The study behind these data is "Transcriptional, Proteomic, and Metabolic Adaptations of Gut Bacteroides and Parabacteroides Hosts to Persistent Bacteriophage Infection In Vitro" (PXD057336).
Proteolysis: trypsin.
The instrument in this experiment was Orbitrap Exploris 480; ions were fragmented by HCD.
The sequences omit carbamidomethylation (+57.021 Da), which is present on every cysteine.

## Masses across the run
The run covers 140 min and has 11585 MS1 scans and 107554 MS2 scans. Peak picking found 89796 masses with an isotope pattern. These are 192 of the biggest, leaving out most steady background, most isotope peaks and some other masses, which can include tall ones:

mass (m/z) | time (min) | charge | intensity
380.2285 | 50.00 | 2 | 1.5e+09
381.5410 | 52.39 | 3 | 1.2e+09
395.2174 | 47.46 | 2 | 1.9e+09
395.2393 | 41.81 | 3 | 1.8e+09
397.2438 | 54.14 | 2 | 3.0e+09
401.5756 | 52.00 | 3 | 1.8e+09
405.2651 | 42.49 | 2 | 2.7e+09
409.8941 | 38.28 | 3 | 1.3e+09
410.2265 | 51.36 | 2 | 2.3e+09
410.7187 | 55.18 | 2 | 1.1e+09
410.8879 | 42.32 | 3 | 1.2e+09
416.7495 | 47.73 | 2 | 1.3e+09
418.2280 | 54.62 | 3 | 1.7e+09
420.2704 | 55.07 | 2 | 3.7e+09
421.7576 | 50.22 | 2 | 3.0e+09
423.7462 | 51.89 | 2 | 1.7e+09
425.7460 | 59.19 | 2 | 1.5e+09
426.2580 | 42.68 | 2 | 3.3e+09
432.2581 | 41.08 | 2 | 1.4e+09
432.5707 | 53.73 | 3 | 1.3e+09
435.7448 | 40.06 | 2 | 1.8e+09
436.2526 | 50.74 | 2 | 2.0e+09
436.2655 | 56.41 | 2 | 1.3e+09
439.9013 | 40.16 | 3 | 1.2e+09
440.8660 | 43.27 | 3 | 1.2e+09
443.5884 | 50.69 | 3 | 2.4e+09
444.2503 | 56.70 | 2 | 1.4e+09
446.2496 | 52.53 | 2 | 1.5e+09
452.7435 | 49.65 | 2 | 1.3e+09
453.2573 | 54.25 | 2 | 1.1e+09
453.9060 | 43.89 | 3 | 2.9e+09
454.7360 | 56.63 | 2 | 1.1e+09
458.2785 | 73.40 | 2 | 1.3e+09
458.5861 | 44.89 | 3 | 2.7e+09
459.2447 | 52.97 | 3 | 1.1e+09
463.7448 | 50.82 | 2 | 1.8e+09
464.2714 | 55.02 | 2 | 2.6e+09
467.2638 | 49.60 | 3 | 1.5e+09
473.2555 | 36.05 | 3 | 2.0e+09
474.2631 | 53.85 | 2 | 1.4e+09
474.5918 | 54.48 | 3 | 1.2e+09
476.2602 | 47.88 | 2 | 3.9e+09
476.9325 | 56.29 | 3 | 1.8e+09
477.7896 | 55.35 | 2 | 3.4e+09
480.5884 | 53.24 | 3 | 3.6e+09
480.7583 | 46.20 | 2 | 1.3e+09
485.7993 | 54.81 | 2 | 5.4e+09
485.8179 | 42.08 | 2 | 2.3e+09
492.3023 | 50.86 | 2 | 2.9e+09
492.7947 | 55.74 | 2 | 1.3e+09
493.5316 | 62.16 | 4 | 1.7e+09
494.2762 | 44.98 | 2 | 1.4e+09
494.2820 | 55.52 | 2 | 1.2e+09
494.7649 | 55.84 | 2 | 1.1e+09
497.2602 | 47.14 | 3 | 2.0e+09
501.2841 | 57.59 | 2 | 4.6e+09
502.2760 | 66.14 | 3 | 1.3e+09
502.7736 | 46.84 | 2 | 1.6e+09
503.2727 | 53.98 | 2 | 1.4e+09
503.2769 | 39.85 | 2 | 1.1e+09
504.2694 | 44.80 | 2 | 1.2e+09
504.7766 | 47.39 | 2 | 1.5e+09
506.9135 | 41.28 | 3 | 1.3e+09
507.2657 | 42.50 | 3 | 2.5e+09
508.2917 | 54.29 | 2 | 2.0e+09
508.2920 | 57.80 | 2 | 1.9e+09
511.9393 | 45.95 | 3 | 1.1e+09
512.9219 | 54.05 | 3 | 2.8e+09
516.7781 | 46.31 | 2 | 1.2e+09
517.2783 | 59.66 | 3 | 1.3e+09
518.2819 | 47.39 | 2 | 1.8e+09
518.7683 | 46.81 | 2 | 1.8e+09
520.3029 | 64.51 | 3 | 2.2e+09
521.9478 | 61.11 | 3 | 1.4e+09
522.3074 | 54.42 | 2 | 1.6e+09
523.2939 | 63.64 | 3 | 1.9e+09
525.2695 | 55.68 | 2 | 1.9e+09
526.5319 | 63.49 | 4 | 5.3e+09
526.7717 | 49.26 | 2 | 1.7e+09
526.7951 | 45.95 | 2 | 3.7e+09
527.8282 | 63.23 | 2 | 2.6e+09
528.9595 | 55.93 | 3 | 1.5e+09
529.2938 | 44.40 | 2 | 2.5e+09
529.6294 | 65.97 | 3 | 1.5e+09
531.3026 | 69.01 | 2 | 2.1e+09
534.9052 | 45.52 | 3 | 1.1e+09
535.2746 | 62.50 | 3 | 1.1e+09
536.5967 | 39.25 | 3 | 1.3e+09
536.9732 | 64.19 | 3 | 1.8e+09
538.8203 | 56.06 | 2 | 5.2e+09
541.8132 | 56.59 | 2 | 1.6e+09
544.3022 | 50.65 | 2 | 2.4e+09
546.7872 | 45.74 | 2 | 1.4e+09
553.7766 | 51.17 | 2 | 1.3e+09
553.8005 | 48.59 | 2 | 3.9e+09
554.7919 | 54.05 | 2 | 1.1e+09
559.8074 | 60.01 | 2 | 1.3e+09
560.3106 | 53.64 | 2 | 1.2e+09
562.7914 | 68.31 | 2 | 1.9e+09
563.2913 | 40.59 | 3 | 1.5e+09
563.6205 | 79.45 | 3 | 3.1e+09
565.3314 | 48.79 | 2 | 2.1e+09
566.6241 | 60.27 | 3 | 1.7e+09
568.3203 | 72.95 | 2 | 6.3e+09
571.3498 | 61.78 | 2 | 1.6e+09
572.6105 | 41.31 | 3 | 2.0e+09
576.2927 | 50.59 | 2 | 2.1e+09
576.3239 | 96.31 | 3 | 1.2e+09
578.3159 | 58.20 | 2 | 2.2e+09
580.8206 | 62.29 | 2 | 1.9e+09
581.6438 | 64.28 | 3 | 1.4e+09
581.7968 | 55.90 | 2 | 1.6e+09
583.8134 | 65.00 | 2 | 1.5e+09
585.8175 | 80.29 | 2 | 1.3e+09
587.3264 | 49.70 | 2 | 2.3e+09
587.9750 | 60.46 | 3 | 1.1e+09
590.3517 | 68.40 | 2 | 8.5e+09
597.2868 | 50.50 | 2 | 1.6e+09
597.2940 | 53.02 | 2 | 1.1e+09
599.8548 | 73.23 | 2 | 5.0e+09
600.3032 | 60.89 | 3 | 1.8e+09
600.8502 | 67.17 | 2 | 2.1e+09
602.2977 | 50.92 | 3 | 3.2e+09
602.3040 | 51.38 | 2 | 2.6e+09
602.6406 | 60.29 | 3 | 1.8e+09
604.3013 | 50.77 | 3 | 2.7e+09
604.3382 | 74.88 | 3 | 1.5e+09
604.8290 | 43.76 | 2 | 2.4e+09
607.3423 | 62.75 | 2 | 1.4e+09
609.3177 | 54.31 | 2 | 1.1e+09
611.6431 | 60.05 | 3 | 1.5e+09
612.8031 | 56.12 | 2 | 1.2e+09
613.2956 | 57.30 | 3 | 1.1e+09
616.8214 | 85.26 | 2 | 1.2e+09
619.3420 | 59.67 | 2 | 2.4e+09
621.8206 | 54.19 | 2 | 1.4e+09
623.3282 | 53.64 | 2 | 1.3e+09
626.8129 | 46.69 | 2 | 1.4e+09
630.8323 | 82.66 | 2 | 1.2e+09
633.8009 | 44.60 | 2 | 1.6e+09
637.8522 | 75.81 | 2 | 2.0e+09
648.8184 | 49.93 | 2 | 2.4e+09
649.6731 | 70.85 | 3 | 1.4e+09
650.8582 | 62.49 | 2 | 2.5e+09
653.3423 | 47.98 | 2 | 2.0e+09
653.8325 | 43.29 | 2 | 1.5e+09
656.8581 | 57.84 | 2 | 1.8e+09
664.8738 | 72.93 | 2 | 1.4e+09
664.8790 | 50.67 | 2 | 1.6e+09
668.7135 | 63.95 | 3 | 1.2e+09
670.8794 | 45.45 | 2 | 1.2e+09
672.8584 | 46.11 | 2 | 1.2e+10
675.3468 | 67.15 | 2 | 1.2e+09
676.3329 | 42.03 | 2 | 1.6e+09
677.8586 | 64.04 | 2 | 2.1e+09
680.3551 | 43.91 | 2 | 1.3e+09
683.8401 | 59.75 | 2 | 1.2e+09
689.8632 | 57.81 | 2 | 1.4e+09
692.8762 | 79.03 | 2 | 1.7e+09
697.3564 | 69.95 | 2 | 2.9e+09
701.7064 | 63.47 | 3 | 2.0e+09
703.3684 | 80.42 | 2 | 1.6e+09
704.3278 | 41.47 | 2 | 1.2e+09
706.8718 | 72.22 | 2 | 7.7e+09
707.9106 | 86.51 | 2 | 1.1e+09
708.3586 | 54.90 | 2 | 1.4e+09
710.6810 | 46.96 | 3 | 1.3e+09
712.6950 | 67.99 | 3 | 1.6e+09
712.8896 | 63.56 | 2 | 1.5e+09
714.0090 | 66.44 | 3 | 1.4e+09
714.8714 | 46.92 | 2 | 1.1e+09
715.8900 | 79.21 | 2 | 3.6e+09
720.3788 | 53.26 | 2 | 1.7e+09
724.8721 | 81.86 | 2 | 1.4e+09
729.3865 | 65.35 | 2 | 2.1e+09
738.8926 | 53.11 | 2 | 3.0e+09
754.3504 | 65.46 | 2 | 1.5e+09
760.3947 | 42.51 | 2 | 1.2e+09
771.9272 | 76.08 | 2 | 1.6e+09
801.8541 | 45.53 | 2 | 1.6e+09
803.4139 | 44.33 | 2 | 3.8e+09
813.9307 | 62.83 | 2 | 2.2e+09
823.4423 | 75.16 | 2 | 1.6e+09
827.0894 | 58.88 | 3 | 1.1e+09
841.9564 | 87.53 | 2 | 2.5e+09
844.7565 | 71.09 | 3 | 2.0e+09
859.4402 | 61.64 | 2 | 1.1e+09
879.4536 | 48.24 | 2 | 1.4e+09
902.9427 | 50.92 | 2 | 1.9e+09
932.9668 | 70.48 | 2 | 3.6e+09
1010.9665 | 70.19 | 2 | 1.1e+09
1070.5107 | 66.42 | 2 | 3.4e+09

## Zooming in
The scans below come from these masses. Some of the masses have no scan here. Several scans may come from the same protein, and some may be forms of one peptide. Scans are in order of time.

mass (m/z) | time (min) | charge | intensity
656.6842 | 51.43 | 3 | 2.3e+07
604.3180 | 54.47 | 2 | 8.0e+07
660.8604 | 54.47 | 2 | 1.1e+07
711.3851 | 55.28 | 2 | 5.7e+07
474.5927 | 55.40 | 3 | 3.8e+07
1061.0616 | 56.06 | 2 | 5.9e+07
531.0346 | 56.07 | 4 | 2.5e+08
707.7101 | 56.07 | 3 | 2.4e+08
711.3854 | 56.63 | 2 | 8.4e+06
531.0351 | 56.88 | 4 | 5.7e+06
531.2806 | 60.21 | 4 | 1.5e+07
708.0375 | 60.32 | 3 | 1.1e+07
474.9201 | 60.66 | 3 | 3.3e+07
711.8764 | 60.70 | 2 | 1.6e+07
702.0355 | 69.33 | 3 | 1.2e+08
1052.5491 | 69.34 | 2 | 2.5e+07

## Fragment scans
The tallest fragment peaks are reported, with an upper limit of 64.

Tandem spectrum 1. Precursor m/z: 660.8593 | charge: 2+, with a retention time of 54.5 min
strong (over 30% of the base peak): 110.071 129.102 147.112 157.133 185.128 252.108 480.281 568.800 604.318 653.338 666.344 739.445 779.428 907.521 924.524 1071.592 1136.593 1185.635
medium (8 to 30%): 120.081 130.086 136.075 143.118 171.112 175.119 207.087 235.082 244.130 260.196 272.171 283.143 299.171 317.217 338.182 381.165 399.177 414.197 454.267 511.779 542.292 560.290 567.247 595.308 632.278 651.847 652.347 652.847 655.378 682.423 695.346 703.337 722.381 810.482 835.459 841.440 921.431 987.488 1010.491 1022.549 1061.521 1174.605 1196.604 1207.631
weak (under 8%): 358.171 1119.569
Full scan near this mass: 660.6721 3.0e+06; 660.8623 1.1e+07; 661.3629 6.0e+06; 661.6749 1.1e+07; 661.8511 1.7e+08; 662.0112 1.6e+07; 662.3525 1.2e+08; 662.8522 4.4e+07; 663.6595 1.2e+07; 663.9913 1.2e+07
Ion assignments:
mz,ion
129.102,y1-H2O
130.086,y1-NH3
136.075,imm Y
143.118,internal-GL-CO
147.112,y1
157.133,a2
171.112,internal-GL
185.128,b2
244.130,internal-DK
260.196,y2
299.171,b3
317.217,y3
358.171,internal-NDK
414.197,b4
454.267,y8²⁺
480.281,y4
511.779,y9²⁺
542.292,b5
560.290,y10-NH3²⁺
568.800,y10²⁺
595.308,y5
604.318,y11²⁺
652.347,precursor-NH3²⁺
652.847,precursor-NH3²⁺ iso1
655.378,b6
666.344,y6
779.428,y7
841.440,b8
907.521,y8
1022.549,y9
1061.521,b10
1119.569,y10-NH3
1136.593,y10
1174.605,b11
1207.631,y11
Sequence: IANDKLADYGLK (0.99)
Source protein: DUF4988 domain-containing protein (DWX27_08200, A0A412P9Z9, Bacteroides intestinalis)

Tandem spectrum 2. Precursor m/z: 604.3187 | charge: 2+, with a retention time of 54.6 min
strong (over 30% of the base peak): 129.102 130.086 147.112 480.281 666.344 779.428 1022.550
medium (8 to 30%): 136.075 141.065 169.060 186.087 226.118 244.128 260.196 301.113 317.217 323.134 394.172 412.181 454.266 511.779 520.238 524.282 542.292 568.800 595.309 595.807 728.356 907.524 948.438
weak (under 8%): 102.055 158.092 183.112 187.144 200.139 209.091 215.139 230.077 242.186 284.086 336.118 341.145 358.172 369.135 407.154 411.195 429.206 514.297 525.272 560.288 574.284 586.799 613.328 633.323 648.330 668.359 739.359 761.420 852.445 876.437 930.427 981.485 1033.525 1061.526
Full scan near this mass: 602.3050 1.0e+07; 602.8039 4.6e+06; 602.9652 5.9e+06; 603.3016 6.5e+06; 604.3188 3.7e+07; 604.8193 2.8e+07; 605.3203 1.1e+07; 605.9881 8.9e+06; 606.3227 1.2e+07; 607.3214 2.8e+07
Relative to scan 1, the neutral mass is about 113.08 Da lighter. The two peak together, so the shorter may have broken off the longer in the ion source. The peaks in common include that scan's y5, y6, y7, y8, y8²⁺, y9, y9²⁺ and y10²⁺. Shifted by that mass: that scan's b3 to 186.087 (b2 here), b4 to 301.113 (b3 here), b5 to 429.206 (b4 here), b6 to 542.292 (b5 here), b8 to 728.356 (b7 here).
Ion assignments:
mz,ion
129.102,y1-H2O
130.086,y1-NH3
136.075,imm Y
147.112,y1
158.092,a2
169.060,b2-NH3
186.087,b2
230.077,internal-ND
242.186,y2-H2O
244.128,internal-DK
260.196,y2
284.086,b3-NH3
301.113,b3
317.217,y3
336.118,internal-DYG
358.172,internal-NDK
407.154,internal-ADYG
411.195,b4-H2O
412.181,b4-NH3
429.206,b4
454.266,y8²⁺
480.281,y4
511.779,y9²⁺
514.297,a5
524.282,b5-H2O
542.292,b5
560.288,y10-NH3²⁺
568.800,y10²⁺
595.309,y5
595.807,precursor-NH3²⁺
613.328,b6
648.330,y6-H2O
666.344,y6
728.356,b7
761.420,y7-H2O
779.428,y7
907.524,y8
930.427,b9-H2O
948.438,b9
1022.550,y9
1033.525,a10
1061.526,b10
Sequence: ANDKLADYGLK (0.99)
Source protein: DUF4988 domain-containing protein (DWX27_08200, A0A412P9Z9, Bacteroides intestinalis)

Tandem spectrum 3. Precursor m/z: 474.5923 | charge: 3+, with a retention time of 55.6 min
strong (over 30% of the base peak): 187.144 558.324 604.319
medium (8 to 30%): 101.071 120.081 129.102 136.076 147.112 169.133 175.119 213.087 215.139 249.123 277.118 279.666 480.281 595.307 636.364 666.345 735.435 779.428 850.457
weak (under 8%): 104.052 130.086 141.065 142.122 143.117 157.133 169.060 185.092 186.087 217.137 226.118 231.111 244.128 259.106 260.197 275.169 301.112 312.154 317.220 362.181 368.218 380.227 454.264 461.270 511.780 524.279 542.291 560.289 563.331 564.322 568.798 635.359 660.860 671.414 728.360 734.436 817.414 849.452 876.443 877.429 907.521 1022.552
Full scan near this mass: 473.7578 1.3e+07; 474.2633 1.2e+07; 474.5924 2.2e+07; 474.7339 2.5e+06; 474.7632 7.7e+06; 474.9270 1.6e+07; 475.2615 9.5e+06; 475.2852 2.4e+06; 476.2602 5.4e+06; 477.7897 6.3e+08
Relative to scan 1, the neutral mass is about 101.05 Da heavier. Recurring here: that scan's y6, y7, y8, y8²⁺, y9, y9²⁺, y10²⁺ and y11²⁺.
Ion assignments:
mz,ion
129.102,y1-H2O
130.086,y1-NH3
136.076,imm Y
147.112,y1
186.087,internal-AN
187.144,a2
215.139,b2
244.128,internal-DK
260.197,y2
301.112,internal-AND
317.220,y3
454.264,y8²⁺
480.281,y4
511.780,y9²⁺
560.289,y10-NH3²⁺
568.798,y10²⁺
595.307,y5
604.319,y11²⁺
660.860,y12²⁺
666.345,y6
779.428,y7
907.521,y8
1022.552,y9
Sequence: TIANDKLADYGLK (0.99)
Source protein: DUF4988 domain-containing protein (DWX27_08200, A0A412P9Z9, Bacteroides intestinalis)

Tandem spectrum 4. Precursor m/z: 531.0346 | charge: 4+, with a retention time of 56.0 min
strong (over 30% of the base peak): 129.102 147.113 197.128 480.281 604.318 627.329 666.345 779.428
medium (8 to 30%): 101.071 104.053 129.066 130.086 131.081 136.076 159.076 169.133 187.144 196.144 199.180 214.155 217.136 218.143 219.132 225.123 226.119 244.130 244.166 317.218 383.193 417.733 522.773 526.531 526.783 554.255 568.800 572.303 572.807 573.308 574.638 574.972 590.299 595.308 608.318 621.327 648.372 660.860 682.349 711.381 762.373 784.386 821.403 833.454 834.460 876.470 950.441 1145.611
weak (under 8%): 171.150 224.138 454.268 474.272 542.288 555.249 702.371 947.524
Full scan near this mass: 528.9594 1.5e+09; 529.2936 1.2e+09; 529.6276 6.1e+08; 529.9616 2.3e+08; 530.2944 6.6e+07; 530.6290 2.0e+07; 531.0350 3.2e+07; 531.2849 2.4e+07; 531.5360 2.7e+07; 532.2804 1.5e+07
Against scan 3, the neutral mass is about 699.35 Da heavier. Shared peaks include that scan's y4, y5, y6, y7, y8²⁺, y10²⁺, y11²⁺ and y12²⁺.
Ion assignments:
mz,ion
101.071,a1
129.102,y1-H2O
130.086,y1-NH3
131.081,internal-GT-CO
136.076,imm Y
147.113,y1
159.076,internal-GT
214.155,a2
224.138,b2-H2O
225.123,b2-NH3
244.130,internal-DK
317.218,y3
383.193,b4-NH3
454.268,y8²⁺
480.281,y4
526.531,precursor-H2O⁴⁺
526.783,precursor-NH3⁴⁺
554.255,b6-H2O
568.800,y10²⁺
574.638,y16³⁺
574.972,y16³⁺ iso1
595.308,y5
604.318,y11²⁺
608.318,y17³⁺
627.329,y18³⁺
660.860,y12²⁺
666.345,y6
682.349,b7-H2O
711.381,y13²⁺
779.428,y7
784.386,b8-NH3
Sequence: QIGTGDKTIANDKLADYGLK (0.99)
Source protein: DUF4988 domain-containing protein (DWX27_08200, A0A412P9Z9, Bacteroides intestinalis)

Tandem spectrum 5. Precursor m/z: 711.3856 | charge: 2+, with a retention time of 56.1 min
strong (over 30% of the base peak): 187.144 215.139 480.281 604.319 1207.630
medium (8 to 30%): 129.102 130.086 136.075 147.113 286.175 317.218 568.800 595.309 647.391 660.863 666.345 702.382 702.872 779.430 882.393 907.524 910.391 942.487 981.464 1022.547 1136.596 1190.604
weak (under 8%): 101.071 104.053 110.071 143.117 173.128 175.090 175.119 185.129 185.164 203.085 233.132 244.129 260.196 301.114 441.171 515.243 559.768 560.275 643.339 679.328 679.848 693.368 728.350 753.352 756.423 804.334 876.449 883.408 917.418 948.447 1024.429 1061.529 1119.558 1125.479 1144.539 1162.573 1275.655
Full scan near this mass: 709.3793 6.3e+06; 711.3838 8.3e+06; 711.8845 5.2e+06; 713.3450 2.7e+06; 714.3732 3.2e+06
Same neutral mass as scan 3, at another charge and at about the same time. Recurring here: that scan's y5, y6, y7, y8, y9, y10²⁺, y11²⁺ and y12²⁺.
Ion assignments:
mz,ion
129.102,y1-H2O
130.086,y1-NH3
136.075,imm Y
147.113,y1
185.129,internal-IA
187.144,a2
215.139,b2
244.129,internal-DK
260.196,y2
286.175,b3
301.114,internal-AND
317.218,y3
480.281,y4
515.243,b5
568.800,y10²⁺
595.309,y5
604.319,y11²⁺
643.339,b6
660.863,y12²⁺
666.345,y6
702.382,precursor-H2O²⁺
702.872,precursor-NH3²⁺
756.423,b7
779.430,y7
907.524,y8
942.487,b9
1022.547,y9
1119.558,y10-NH3
1136.596,y10
1162.573,b11
1190.604,y11-NH3
1207.630,y11
1275.655,b12
Sequence: TIANDKLADYGLK (0.99)
Source protein: DUF4988 domain-containing protein (DWX27_08200, A0A412P9Z9, Bacteroides intestinalis)

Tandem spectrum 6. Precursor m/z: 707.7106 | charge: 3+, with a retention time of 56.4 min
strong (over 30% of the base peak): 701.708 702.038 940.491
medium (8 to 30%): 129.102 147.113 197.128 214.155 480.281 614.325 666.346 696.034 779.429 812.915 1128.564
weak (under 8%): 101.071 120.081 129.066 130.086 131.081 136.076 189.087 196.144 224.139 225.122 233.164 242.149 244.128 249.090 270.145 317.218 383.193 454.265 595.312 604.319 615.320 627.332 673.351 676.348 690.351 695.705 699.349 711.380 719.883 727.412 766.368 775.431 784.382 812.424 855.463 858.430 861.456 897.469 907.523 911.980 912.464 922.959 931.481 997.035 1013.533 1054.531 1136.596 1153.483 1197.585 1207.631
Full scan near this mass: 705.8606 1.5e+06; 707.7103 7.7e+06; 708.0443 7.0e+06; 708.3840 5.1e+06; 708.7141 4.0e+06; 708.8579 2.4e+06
Same neutral mass as scan 4, at another charge and at about the same time. Recurring here: that scan's y4, y5, y6, y7, y8²⁺, y11²⁺, y13²⁺ and y18³⁺.
Ion assignments:
mz,ion
101.071,a1
129.102,y1-H2O
130.086,y1-NH3
136.076,imm Y
147.113,y1
214.155,a2
224.139,b2-H2O
225.122,b2-NH3
242.149,b2
244.128,internal-DK
317.218,y3
383.193,b4-NH3
454.265,y8²⁺
480.281,y4
595.312,y5
604.319,y11²⁺
627.332,y18³⁺
666.346,y6
701.708,precursor-H2O³⁺
702.038,precursor-NH3³⁺
711.380,y13²⁺
719.883,b14-NH3²⁺
775.431,y14²⁺
779.429,y7
784.382,b8-NH3
812.424,b16-H2O²⁺
812.915,b16-NH3²⁺
861.456,y16²⁺
897.469,b9-NH3
907.523,y8
911.980,y17²⁺
922.959,b18-NH3²⁺
940.491,y18²⁺
997.035,y19²⁺
1136.596,y10
1207.631,y11
Sequence: QIGTGDKTIANDKLADYGLK (0.99)
Source protein: DUF4988 domain-containing protein (DWX27_08200, A0A412P9Z9, Bacteroides intestinalis)

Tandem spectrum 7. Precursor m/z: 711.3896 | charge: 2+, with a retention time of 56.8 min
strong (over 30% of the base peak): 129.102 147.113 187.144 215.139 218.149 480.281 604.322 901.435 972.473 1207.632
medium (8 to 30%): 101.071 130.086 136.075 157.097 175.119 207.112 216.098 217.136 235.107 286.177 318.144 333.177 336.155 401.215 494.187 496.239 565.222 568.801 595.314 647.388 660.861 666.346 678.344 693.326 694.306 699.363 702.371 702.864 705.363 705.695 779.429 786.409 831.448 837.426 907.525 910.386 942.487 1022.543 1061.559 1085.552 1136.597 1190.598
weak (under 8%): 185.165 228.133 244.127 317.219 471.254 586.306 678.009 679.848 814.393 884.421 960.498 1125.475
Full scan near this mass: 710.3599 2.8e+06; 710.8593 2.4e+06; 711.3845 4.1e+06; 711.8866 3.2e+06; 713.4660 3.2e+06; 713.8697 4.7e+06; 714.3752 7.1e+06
Same precursor as scan 5. Shared peaks include scan 5's y7, y8, y9, y10, y10²⁺, y11, y11²⁺ and y12²⁺.
Ion assignments:
mz,ion
129.102,y1-H2O
130.086,y1-NH3
136.075,imm Y
147.113,y1
187.144,a2
215.139,b2
244.127,internal-DK
286.177,b3
317.219,y3
471.254,internal-NDKL
480.281,y4
568.801,y10²⁺
595.314,y5
604.322,y11²⁺
660.861,y12²⁺
666.346,y6
702.864,precursor-NH3²⁺
779.429,y7
907.525,y8
942.487,b9
1022.543,y9
1136.597,y10
1190.598,y11-NH3
1207.632,y11
Sequence: TIANDKLADYGLK (0.90)
Source protein: DUF4988 domain-containing protein (DWX27_08200, A0A412P9Z9, Bacteroides intestinalis)

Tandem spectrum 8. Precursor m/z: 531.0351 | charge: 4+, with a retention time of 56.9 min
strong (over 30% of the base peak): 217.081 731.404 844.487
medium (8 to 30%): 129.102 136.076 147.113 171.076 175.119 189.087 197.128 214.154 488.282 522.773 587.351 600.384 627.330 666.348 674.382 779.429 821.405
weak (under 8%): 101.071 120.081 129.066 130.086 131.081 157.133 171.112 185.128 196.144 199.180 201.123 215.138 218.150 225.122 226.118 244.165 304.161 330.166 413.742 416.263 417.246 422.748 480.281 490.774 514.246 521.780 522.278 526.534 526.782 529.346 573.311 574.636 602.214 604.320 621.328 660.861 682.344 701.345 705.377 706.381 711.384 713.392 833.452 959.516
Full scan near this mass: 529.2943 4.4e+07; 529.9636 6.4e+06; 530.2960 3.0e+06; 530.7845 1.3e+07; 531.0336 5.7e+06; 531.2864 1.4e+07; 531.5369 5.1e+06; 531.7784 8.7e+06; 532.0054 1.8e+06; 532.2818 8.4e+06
The same neutral mass as scan 6, in a different charge state and at about the same time. The peaks in common include that scan's y1, y4, y6, y7, y11²⁺, y13²⁺ and y18³⁺.
Ion assignments:
mz,ion
101.071,a1
129.102,y1-H2O
130.086,y1-NH3
136.076,imm Y
147.113,y1
214.154,a2
225.122,b2-NH3
480.281,y4
526.534,precursor-H2O⁴⁺
526.782,precursor-NH3⁴⁺
574.636,y16³⁺
604.320,y11²⁺
627.330,y18³⁺
660.861,y12²⁺
666.348,y6
711.384,y13²⁺
779.429,y7
Sequence: QIGTGDKTIANDKLADYGLK (0.90)
Source protein: DUF4988 domain-containing protein (DWX27_08200, A0A412P9Z9, Bacteroides intestinalis)
Likely also present: TDIGSVALER (2+), giving y1 175.119, b2 217.081, y2 304.161, b3 330.166, y3 417.246, y4 488.282, y5 587.351, y6 674.382, y7 731.404, y8 844.487, y9 959.516

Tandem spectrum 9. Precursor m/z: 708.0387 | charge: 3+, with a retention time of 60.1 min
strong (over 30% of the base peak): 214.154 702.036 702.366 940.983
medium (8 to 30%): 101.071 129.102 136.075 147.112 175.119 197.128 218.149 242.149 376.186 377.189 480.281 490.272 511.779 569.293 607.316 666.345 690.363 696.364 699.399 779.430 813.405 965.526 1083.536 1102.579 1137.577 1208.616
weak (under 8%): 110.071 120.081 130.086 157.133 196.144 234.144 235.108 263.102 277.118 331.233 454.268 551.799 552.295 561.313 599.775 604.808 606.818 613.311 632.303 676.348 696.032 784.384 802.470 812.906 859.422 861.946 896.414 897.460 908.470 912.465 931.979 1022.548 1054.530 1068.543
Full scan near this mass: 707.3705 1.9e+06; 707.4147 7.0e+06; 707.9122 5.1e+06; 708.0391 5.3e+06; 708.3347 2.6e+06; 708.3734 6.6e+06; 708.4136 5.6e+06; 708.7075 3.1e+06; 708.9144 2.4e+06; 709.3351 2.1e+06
Against scan 8, the neutral mass is about 0.98 Da heavier. Shared peaks include scan 8's y1, y4, y6 and y7. Moved by the same mass, divided by the ion's charge: scan 8's y11²⁺ to 604.808.
Ion assignments:
mz,ion
101.071,a1
129.102,y1-H2O
130.086,y1-NH3
136.075,imm Y
147.112,y1
214.154,a2
242.149,b2
454.268,y8²⁺
480.281,y4
511.779,y9²⁺
569.293,y10²⁺
599.775,b12-NH3²⁺
604.808,y11²⁺
666.345,y6
702.036,precursor-H2O³⁺
702.366,precursor-NH3³⁺
779.430,y7
784.384,b8-NH3
812.906,b16-H2O²⁺
813.405,b16-NH3²⁺
861.946,y16²⁺
897.460,b9-NH3
912.465,y17²⁺
940.983,y18²⁺
1022.548,y9
1083.536,b11-NH3
1137.577,y10
1208.616,y11
Sequence: QIGTGDKTIAN[+0.9840]DKLADYGLK (0.99)
Source protein: DUF4988 domain-containing protein (DWX27_08200, A0A412P9Z9, Bacteroides intestinalis)

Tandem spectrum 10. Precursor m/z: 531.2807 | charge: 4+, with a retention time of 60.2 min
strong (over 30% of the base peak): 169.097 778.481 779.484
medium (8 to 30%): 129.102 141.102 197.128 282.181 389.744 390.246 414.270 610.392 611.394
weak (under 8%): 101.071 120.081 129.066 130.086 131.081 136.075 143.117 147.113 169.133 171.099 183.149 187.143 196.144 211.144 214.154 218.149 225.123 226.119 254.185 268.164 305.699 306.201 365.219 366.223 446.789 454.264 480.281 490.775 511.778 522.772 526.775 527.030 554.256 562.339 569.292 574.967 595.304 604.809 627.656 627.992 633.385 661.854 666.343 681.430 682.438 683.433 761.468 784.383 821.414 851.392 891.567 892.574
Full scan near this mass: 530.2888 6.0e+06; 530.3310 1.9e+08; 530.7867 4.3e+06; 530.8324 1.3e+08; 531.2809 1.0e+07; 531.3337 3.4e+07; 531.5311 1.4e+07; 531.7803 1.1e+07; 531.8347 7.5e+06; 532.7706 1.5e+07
The same neutral mass as scan 9, in a different charge state and at about the same time. The peaks in common include scan 9's y1, y4, y6, y8²⁺, y9²⁺, y10²⁺ and y11²⁺.
Ion assignments:
mz,ion
101.071,a1
129.102,y1-H2O
130.086,y1-NH3
136.075,imm Y
147.113,y1
214.154,a2
225.123,b2-NH3
454.264,y8²⁺
480.281,y4
511.778,y9²⁺
526.775,precursor-H2O⁴⁺
527.030,precursor-H2O⁴⁺ iso1
554.256,b6-H2O
569.292,y10²⁺
574.967,y16³⁺
595.304,y5
604.809,y11²⁺
627.656,y18³⁺
627.992,y18³⁺ iso1
666.343,y6
784.383,b8-NH3
Sequence: QIGTGDKTIAN[+0.9840]DKLADYGLK (0.90)
Source protein: DUF4988 domain-containing protein (DWX27_08200, A0A412P9Z9, Bacteroides intestinalis)

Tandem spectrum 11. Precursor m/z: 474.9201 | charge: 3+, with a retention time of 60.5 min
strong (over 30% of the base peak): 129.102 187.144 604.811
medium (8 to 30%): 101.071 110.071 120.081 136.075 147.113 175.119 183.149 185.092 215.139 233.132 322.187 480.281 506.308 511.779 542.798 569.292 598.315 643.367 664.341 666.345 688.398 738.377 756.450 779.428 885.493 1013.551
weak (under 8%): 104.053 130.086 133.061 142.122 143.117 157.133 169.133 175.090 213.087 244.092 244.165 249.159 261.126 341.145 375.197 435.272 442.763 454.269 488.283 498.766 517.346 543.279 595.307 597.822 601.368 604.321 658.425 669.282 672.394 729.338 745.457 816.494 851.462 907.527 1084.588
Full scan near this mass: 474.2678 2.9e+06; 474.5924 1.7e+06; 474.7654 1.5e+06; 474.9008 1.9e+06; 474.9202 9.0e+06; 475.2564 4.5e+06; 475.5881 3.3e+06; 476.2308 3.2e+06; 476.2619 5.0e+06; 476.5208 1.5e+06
Against scan 7, the neutral mass is about 0.97 Da heavier. The peaks in common include that scan's b2, y1, y4, y5, y6, y7 and y8. Moved by the same mass, divided by the ion's charge: that scan's y10²⁺ to 569.292, y11²⁺ to 604.811.
Ion assignments:
mz,ion
129.102,y1-H2O
130.086,y1-NH3
136.075,imm Y
147.113,y1
187.144,a2
215.139,b2
454.269,y8²⁺
480.281,y4
511.779,y9²⁺
569.292,y10²⁺
595.307,y5
604.811,y11²⁺
666.345,y6
779.428,y7
907.527,y8
Sequence: TIAN[+0.9840]DKLADYGLK (0.99)
Source protein: DUF4988 domain-containing protein (DWX27_08200, A0A412P9Z9, Bacteroides intestinalis)

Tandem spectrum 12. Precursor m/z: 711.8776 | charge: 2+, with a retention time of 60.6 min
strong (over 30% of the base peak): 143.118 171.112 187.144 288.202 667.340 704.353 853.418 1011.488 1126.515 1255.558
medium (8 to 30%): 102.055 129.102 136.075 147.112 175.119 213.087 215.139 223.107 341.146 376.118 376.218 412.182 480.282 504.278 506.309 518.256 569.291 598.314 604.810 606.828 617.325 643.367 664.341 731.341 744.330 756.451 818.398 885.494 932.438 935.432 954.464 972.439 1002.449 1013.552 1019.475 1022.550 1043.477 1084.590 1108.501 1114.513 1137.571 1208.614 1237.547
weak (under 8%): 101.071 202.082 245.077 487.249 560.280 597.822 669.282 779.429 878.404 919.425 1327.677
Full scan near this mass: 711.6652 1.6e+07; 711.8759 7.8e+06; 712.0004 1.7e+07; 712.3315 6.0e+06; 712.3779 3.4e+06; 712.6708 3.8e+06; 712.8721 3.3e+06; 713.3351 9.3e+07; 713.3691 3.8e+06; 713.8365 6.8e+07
The same neutral mass as scan 11, at another charge and at about the same time. Shared peaks include scan 11's b2, y1, y4, y7, y10²⁺ and y11²⁺.
Ion assignments:
mz,ion
129.102,y1-H2O
136.075,imm Y
147.112,y1
187.144,a2
215.139,b2
480.282,y4
569.291,y10²⁺
604.810,y11²⁺
779.429,y7
1022.550,y9
1137.571,y10
1208.614,y11
Sequence: TIAN[+0.9840]DKLADYGLK (0.80); or something unlisted (0.20)
Source protein: DUF4988 domain-containing protein (DWX27_08200, A0A412P9Z9, Bacteroides intestinalis), if the peptide is right

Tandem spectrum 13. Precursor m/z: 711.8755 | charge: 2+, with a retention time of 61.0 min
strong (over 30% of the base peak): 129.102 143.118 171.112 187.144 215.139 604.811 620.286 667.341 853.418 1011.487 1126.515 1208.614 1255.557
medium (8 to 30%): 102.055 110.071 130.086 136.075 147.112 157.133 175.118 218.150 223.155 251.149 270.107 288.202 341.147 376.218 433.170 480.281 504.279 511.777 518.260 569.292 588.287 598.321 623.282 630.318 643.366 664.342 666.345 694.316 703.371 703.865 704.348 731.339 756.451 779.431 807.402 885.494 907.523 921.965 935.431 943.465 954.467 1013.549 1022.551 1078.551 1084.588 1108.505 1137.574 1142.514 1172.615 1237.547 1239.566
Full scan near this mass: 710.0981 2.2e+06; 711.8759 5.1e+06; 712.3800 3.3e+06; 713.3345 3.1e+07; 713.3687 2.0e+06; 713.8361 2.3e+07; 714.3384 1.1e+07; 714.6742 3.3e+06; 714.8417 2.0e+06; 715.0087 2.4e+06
Same neutral mass as scan 11, at another charge and at about the same time. The peaks in common include that scan's y1, y4, y6, y7, y8, y9²⁺, y10²⁺ and y11²⁺.
Ion assignments:
mz,ion
129.102,y1-H2O
130.086,y1-NH3
136.075,imm Y
147.112,y1
187.144,a2
215.139,b2
480.281,y4
511.777,y9²⁺
569.292,y10²⁺
604.811,y11²⁺
666.345,y6
779.431,y7
907.523,y8
943.465,b9
1022.551,y9
1137.574,y10
1208.614,y11
Sequence: TIAN[+0.9840]DKLADYGLK (0.99)
Source protein: DUF4988 domain-containing protein (DWX27_08200, A0A412P9Z9, Bacteroides intestinalis)

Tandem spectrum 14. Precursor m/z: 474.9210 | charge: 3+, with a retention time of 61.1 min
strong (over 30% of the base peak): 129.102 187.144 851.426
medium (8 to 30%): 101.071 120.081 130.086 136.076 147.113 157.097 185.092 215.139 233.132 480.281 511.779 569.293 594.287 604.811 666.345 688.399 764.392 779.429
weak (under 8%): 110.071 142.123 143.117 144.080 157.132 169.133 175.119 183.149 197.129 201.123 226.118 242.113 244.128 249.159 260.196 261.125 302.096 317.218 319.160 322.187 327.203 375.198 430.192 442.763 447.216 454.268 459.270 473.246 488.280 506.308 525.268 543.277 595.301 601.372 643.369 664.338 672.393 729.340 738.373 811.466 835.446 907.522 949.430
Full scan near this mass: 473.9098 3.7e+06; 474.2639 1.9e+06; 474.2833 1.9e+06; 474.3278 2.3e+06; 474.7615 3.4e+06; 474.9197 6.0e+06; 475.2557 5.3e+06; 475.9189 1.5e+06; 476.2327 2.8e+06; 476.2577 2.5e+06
The same precursor as scan 11. The peaks in common include scan 11's y4, y6, y7, y8, y8²⁺, y9²⁺, y10²⁺ and y11²⁺.
Ion assignments:
mz,ion
129.102,y1-H2O
130.086,y1-NH3
136.076,imm Y
147.113,y1
187.144,a2
197.129,b2-H2O
215.139,b2
244.128,internal-DK
260.196,y2
302.096,internal-AN[+0.9840]D
317.218,y3
430.192,internal-AN[+0.9840]DK
454.268,y8²⁺
480.281,y4
511.779,y9²⁺
569.293,y10²⁺
604.811,y11²⁺
666.345,y6
779.429,y7
907.522,y8
Sequence: TIAN[+0.9840]DKLADYGLK (0.99)
Source protein: DUF4988 domain-containing protein (DWX27_08200, A0A412P9Z9, Bacteroides intestinalis)

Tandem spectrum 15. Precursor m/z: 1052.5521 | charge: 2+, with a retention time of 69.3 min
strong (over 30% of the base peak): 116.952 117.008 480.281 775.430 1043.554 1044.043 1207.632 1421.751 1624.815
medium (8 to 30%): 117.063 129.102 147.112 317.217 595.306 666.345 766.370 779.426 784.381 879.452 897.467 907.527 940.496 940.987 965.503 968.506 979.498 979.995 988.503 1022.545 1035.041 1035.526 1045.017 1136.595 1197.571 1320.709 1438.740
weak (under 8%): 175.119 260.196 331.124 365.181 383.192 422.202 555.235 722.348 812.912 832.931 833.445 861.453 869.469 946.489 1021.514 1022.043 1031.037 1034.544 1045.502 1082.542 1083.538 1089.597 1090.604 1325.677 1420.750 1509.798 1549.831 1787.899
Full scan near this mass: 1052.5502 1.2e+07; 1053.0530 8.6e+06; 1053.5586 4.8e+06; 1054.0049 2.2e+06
Compared with scan 4, this peptide measures about 17.02 Da lighter. Recurring here: scan 4's y1, y3, y4, y5, y6 and y7.
Ion assignments:
mz,ion
129.102,y1-H2O
147.112,y1
260.196,y2
317.217,y3
331.124,internal-GTGD
365.181,b4-H2O
383.192,b4
422.202,b5-H2O
480.281,y4
555.235,b6
595.306,y5
666.345,y6
766.370,b8-H2O
775.430,y14²⁺
779.426,y7
784.381,b8
812.912,b16²⁺
832.931,y15²⁺
861.453,y16²⁺
869.469,a9
879.452,b9-H2O
897.467,b9
907.527,y8
940.496,y18²⁺
968.506,b10
979.498,b19²⁺
979.995,b19²⁺ iso1
988.503,y19-NH3²⁺
1022.545,y9
1043.554,precursor-H2O²⁺
1044.043,precursor-NH3²⁺
1082.542,b11
1083.538,b11 iso1
1136.595,y10
1197.571,b12
1207.632,y11
1320.709,y12
1325.677,b13
1420.750,b14-H2O
1421.751,y13
1438.740,b14
1509.798,b15
1549.831,y14
1624.815,b16
1787.899,b17
Sequence: [-17.0265]-QIGTGDKTIANDKLADYGLK (0.99)
Source protein: DUF4988 domain-containing protein (DWX27_08200, A0A412P9Z9, Bacteroides intestinalis)

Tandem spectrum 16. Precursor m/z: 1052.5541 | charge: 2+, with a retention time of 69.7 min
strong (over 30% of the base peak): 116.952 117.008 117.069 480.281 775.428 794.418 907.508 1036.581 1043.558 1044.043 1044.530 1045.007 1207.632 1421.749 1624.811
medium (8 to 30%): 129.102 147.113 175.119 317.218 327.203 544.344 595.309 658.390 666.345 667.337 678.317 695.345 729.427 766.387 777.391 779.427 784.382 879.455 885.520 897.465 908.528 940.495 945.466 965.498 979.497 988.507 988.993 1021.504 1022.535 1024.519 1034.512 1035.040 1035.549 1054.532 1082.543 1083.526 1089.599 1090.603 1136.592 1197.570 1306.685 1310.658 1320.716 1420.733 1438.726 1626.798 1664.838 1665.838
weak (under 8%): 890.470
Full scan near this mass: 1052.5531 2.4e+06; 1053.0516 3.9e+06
Same precursor as scan 15 and at about the same time. Shared peaks include scan 15's y6, y7, y10, y11, y12, y13, y14²⁺ and y18²⁺.
Ion assignments:
mz,ion
129.102,y1-H2O
147.113,y1
317.218,y3
480.281,y4
595.309,y5
666.345,y6
775.428,y14²⁺
779.427,y7
784.382,b8
879.455,b9-H2O
897.465,b9
940.495,y18²⁺
979.497,b19²⁺
988.507,y19-NH3²⁺
1044.043,precursor-NH3²⁺
1082.543,b11
1136.592,y10
1197.570,b12
1207.632,y11
1320.716,y12
1420.733,b14-H2O
1421.749,y13
1624.811,b16
Sequence: [-17.0265]-QIGTGDKTIANDKLADYGLK (0.99)
Source protein: DUF4988 domain-containing protein (DWX27_08200, A0A412P9Z9, Bacteroides intestinalis)

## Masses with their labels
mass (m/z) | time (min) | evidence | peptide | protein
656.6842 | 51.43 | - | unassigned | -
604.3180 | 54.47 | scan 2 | ANDKLADYGLK | DUF4988 domain-containing protein (A0A412P9Z9)
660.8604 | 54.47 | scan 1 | IANDKLADYGLK | DUF4988 domain-containing protein (A0A412P9Z9)
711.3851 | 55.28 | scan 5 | TIANDKLADYGLK | DUF4988 domain-containing protein (A0A412P9Z9)
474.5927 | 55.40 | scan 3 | TIANDKLADYGLK | DUF4988 domain-containing protein (A0A412P9Z9)
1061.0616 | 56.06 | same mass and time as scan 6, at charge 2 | QIGTGDKTIANDKLADYGLK | DUF4988 domain-containing protein (A0A412P9Z9)
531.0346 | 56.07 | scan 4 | QIGTGDKTIANDKLADYGLK | DUF4988 domain-containing protein (A0A412P9Z9)
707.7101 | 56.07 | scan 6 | QIGTGDKTIANDKLADYGLK | DUF4988 domain-containing protein (A0A412P9Z9)
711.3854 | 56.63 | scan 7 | TIANDKLADYGLK | DUF4988 domain-containing protein (A0A412P9Z9)
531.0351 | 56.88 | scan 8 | QIGTGDKTIANDKLADYGLK | DUF4988 domain-containing protein (A0A412P9Z9)
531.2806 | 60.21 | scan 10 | QIGTGDKTIAN[+0.9840]DKLADYGLK | DUF4988 domain-containing protein (A0A412P9Z9)
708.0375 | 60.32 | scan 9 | QIGTGDKTIAN[+0.9840]DKLADYGLK | DUF4988 domain-containing protein (A0A412P9Z9)
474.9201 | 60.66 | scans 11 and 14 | TIAN[+0.9840]DKLADYGLK | DUF4988 domain-containing protein (A0A412P9Z9)
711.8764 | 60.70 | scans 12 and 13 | TIAN[+0.9840]DKLADYGLK | DUF4988 domain-containing protein (A0A412P9Z9)
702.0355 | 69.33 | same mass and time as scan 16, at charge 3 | [-17.0265]-QIGTGDKTIANDKLADYGLK | DUF4988 domain-containing protein (A0A412P9Z9)
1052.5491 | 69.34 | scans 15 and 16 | [-17.0265]-QIGTGDKTIANDKLADYGLK | DUF4988 domain-containing protein (A0A412P9Z9)

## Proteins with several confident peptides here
- Scans 1, 2, 3, 4, 5, 6, 7, 8, 9, 10, 11, 13, 14, 15 and 16: 4 peptides of DUF4988 domain-containing protein (DWX27_08200, A0A412P9Z9, Bacteroides intestinalis). These scans cover residues 416-435 of its 963 residues. Scan 12 may belong here too.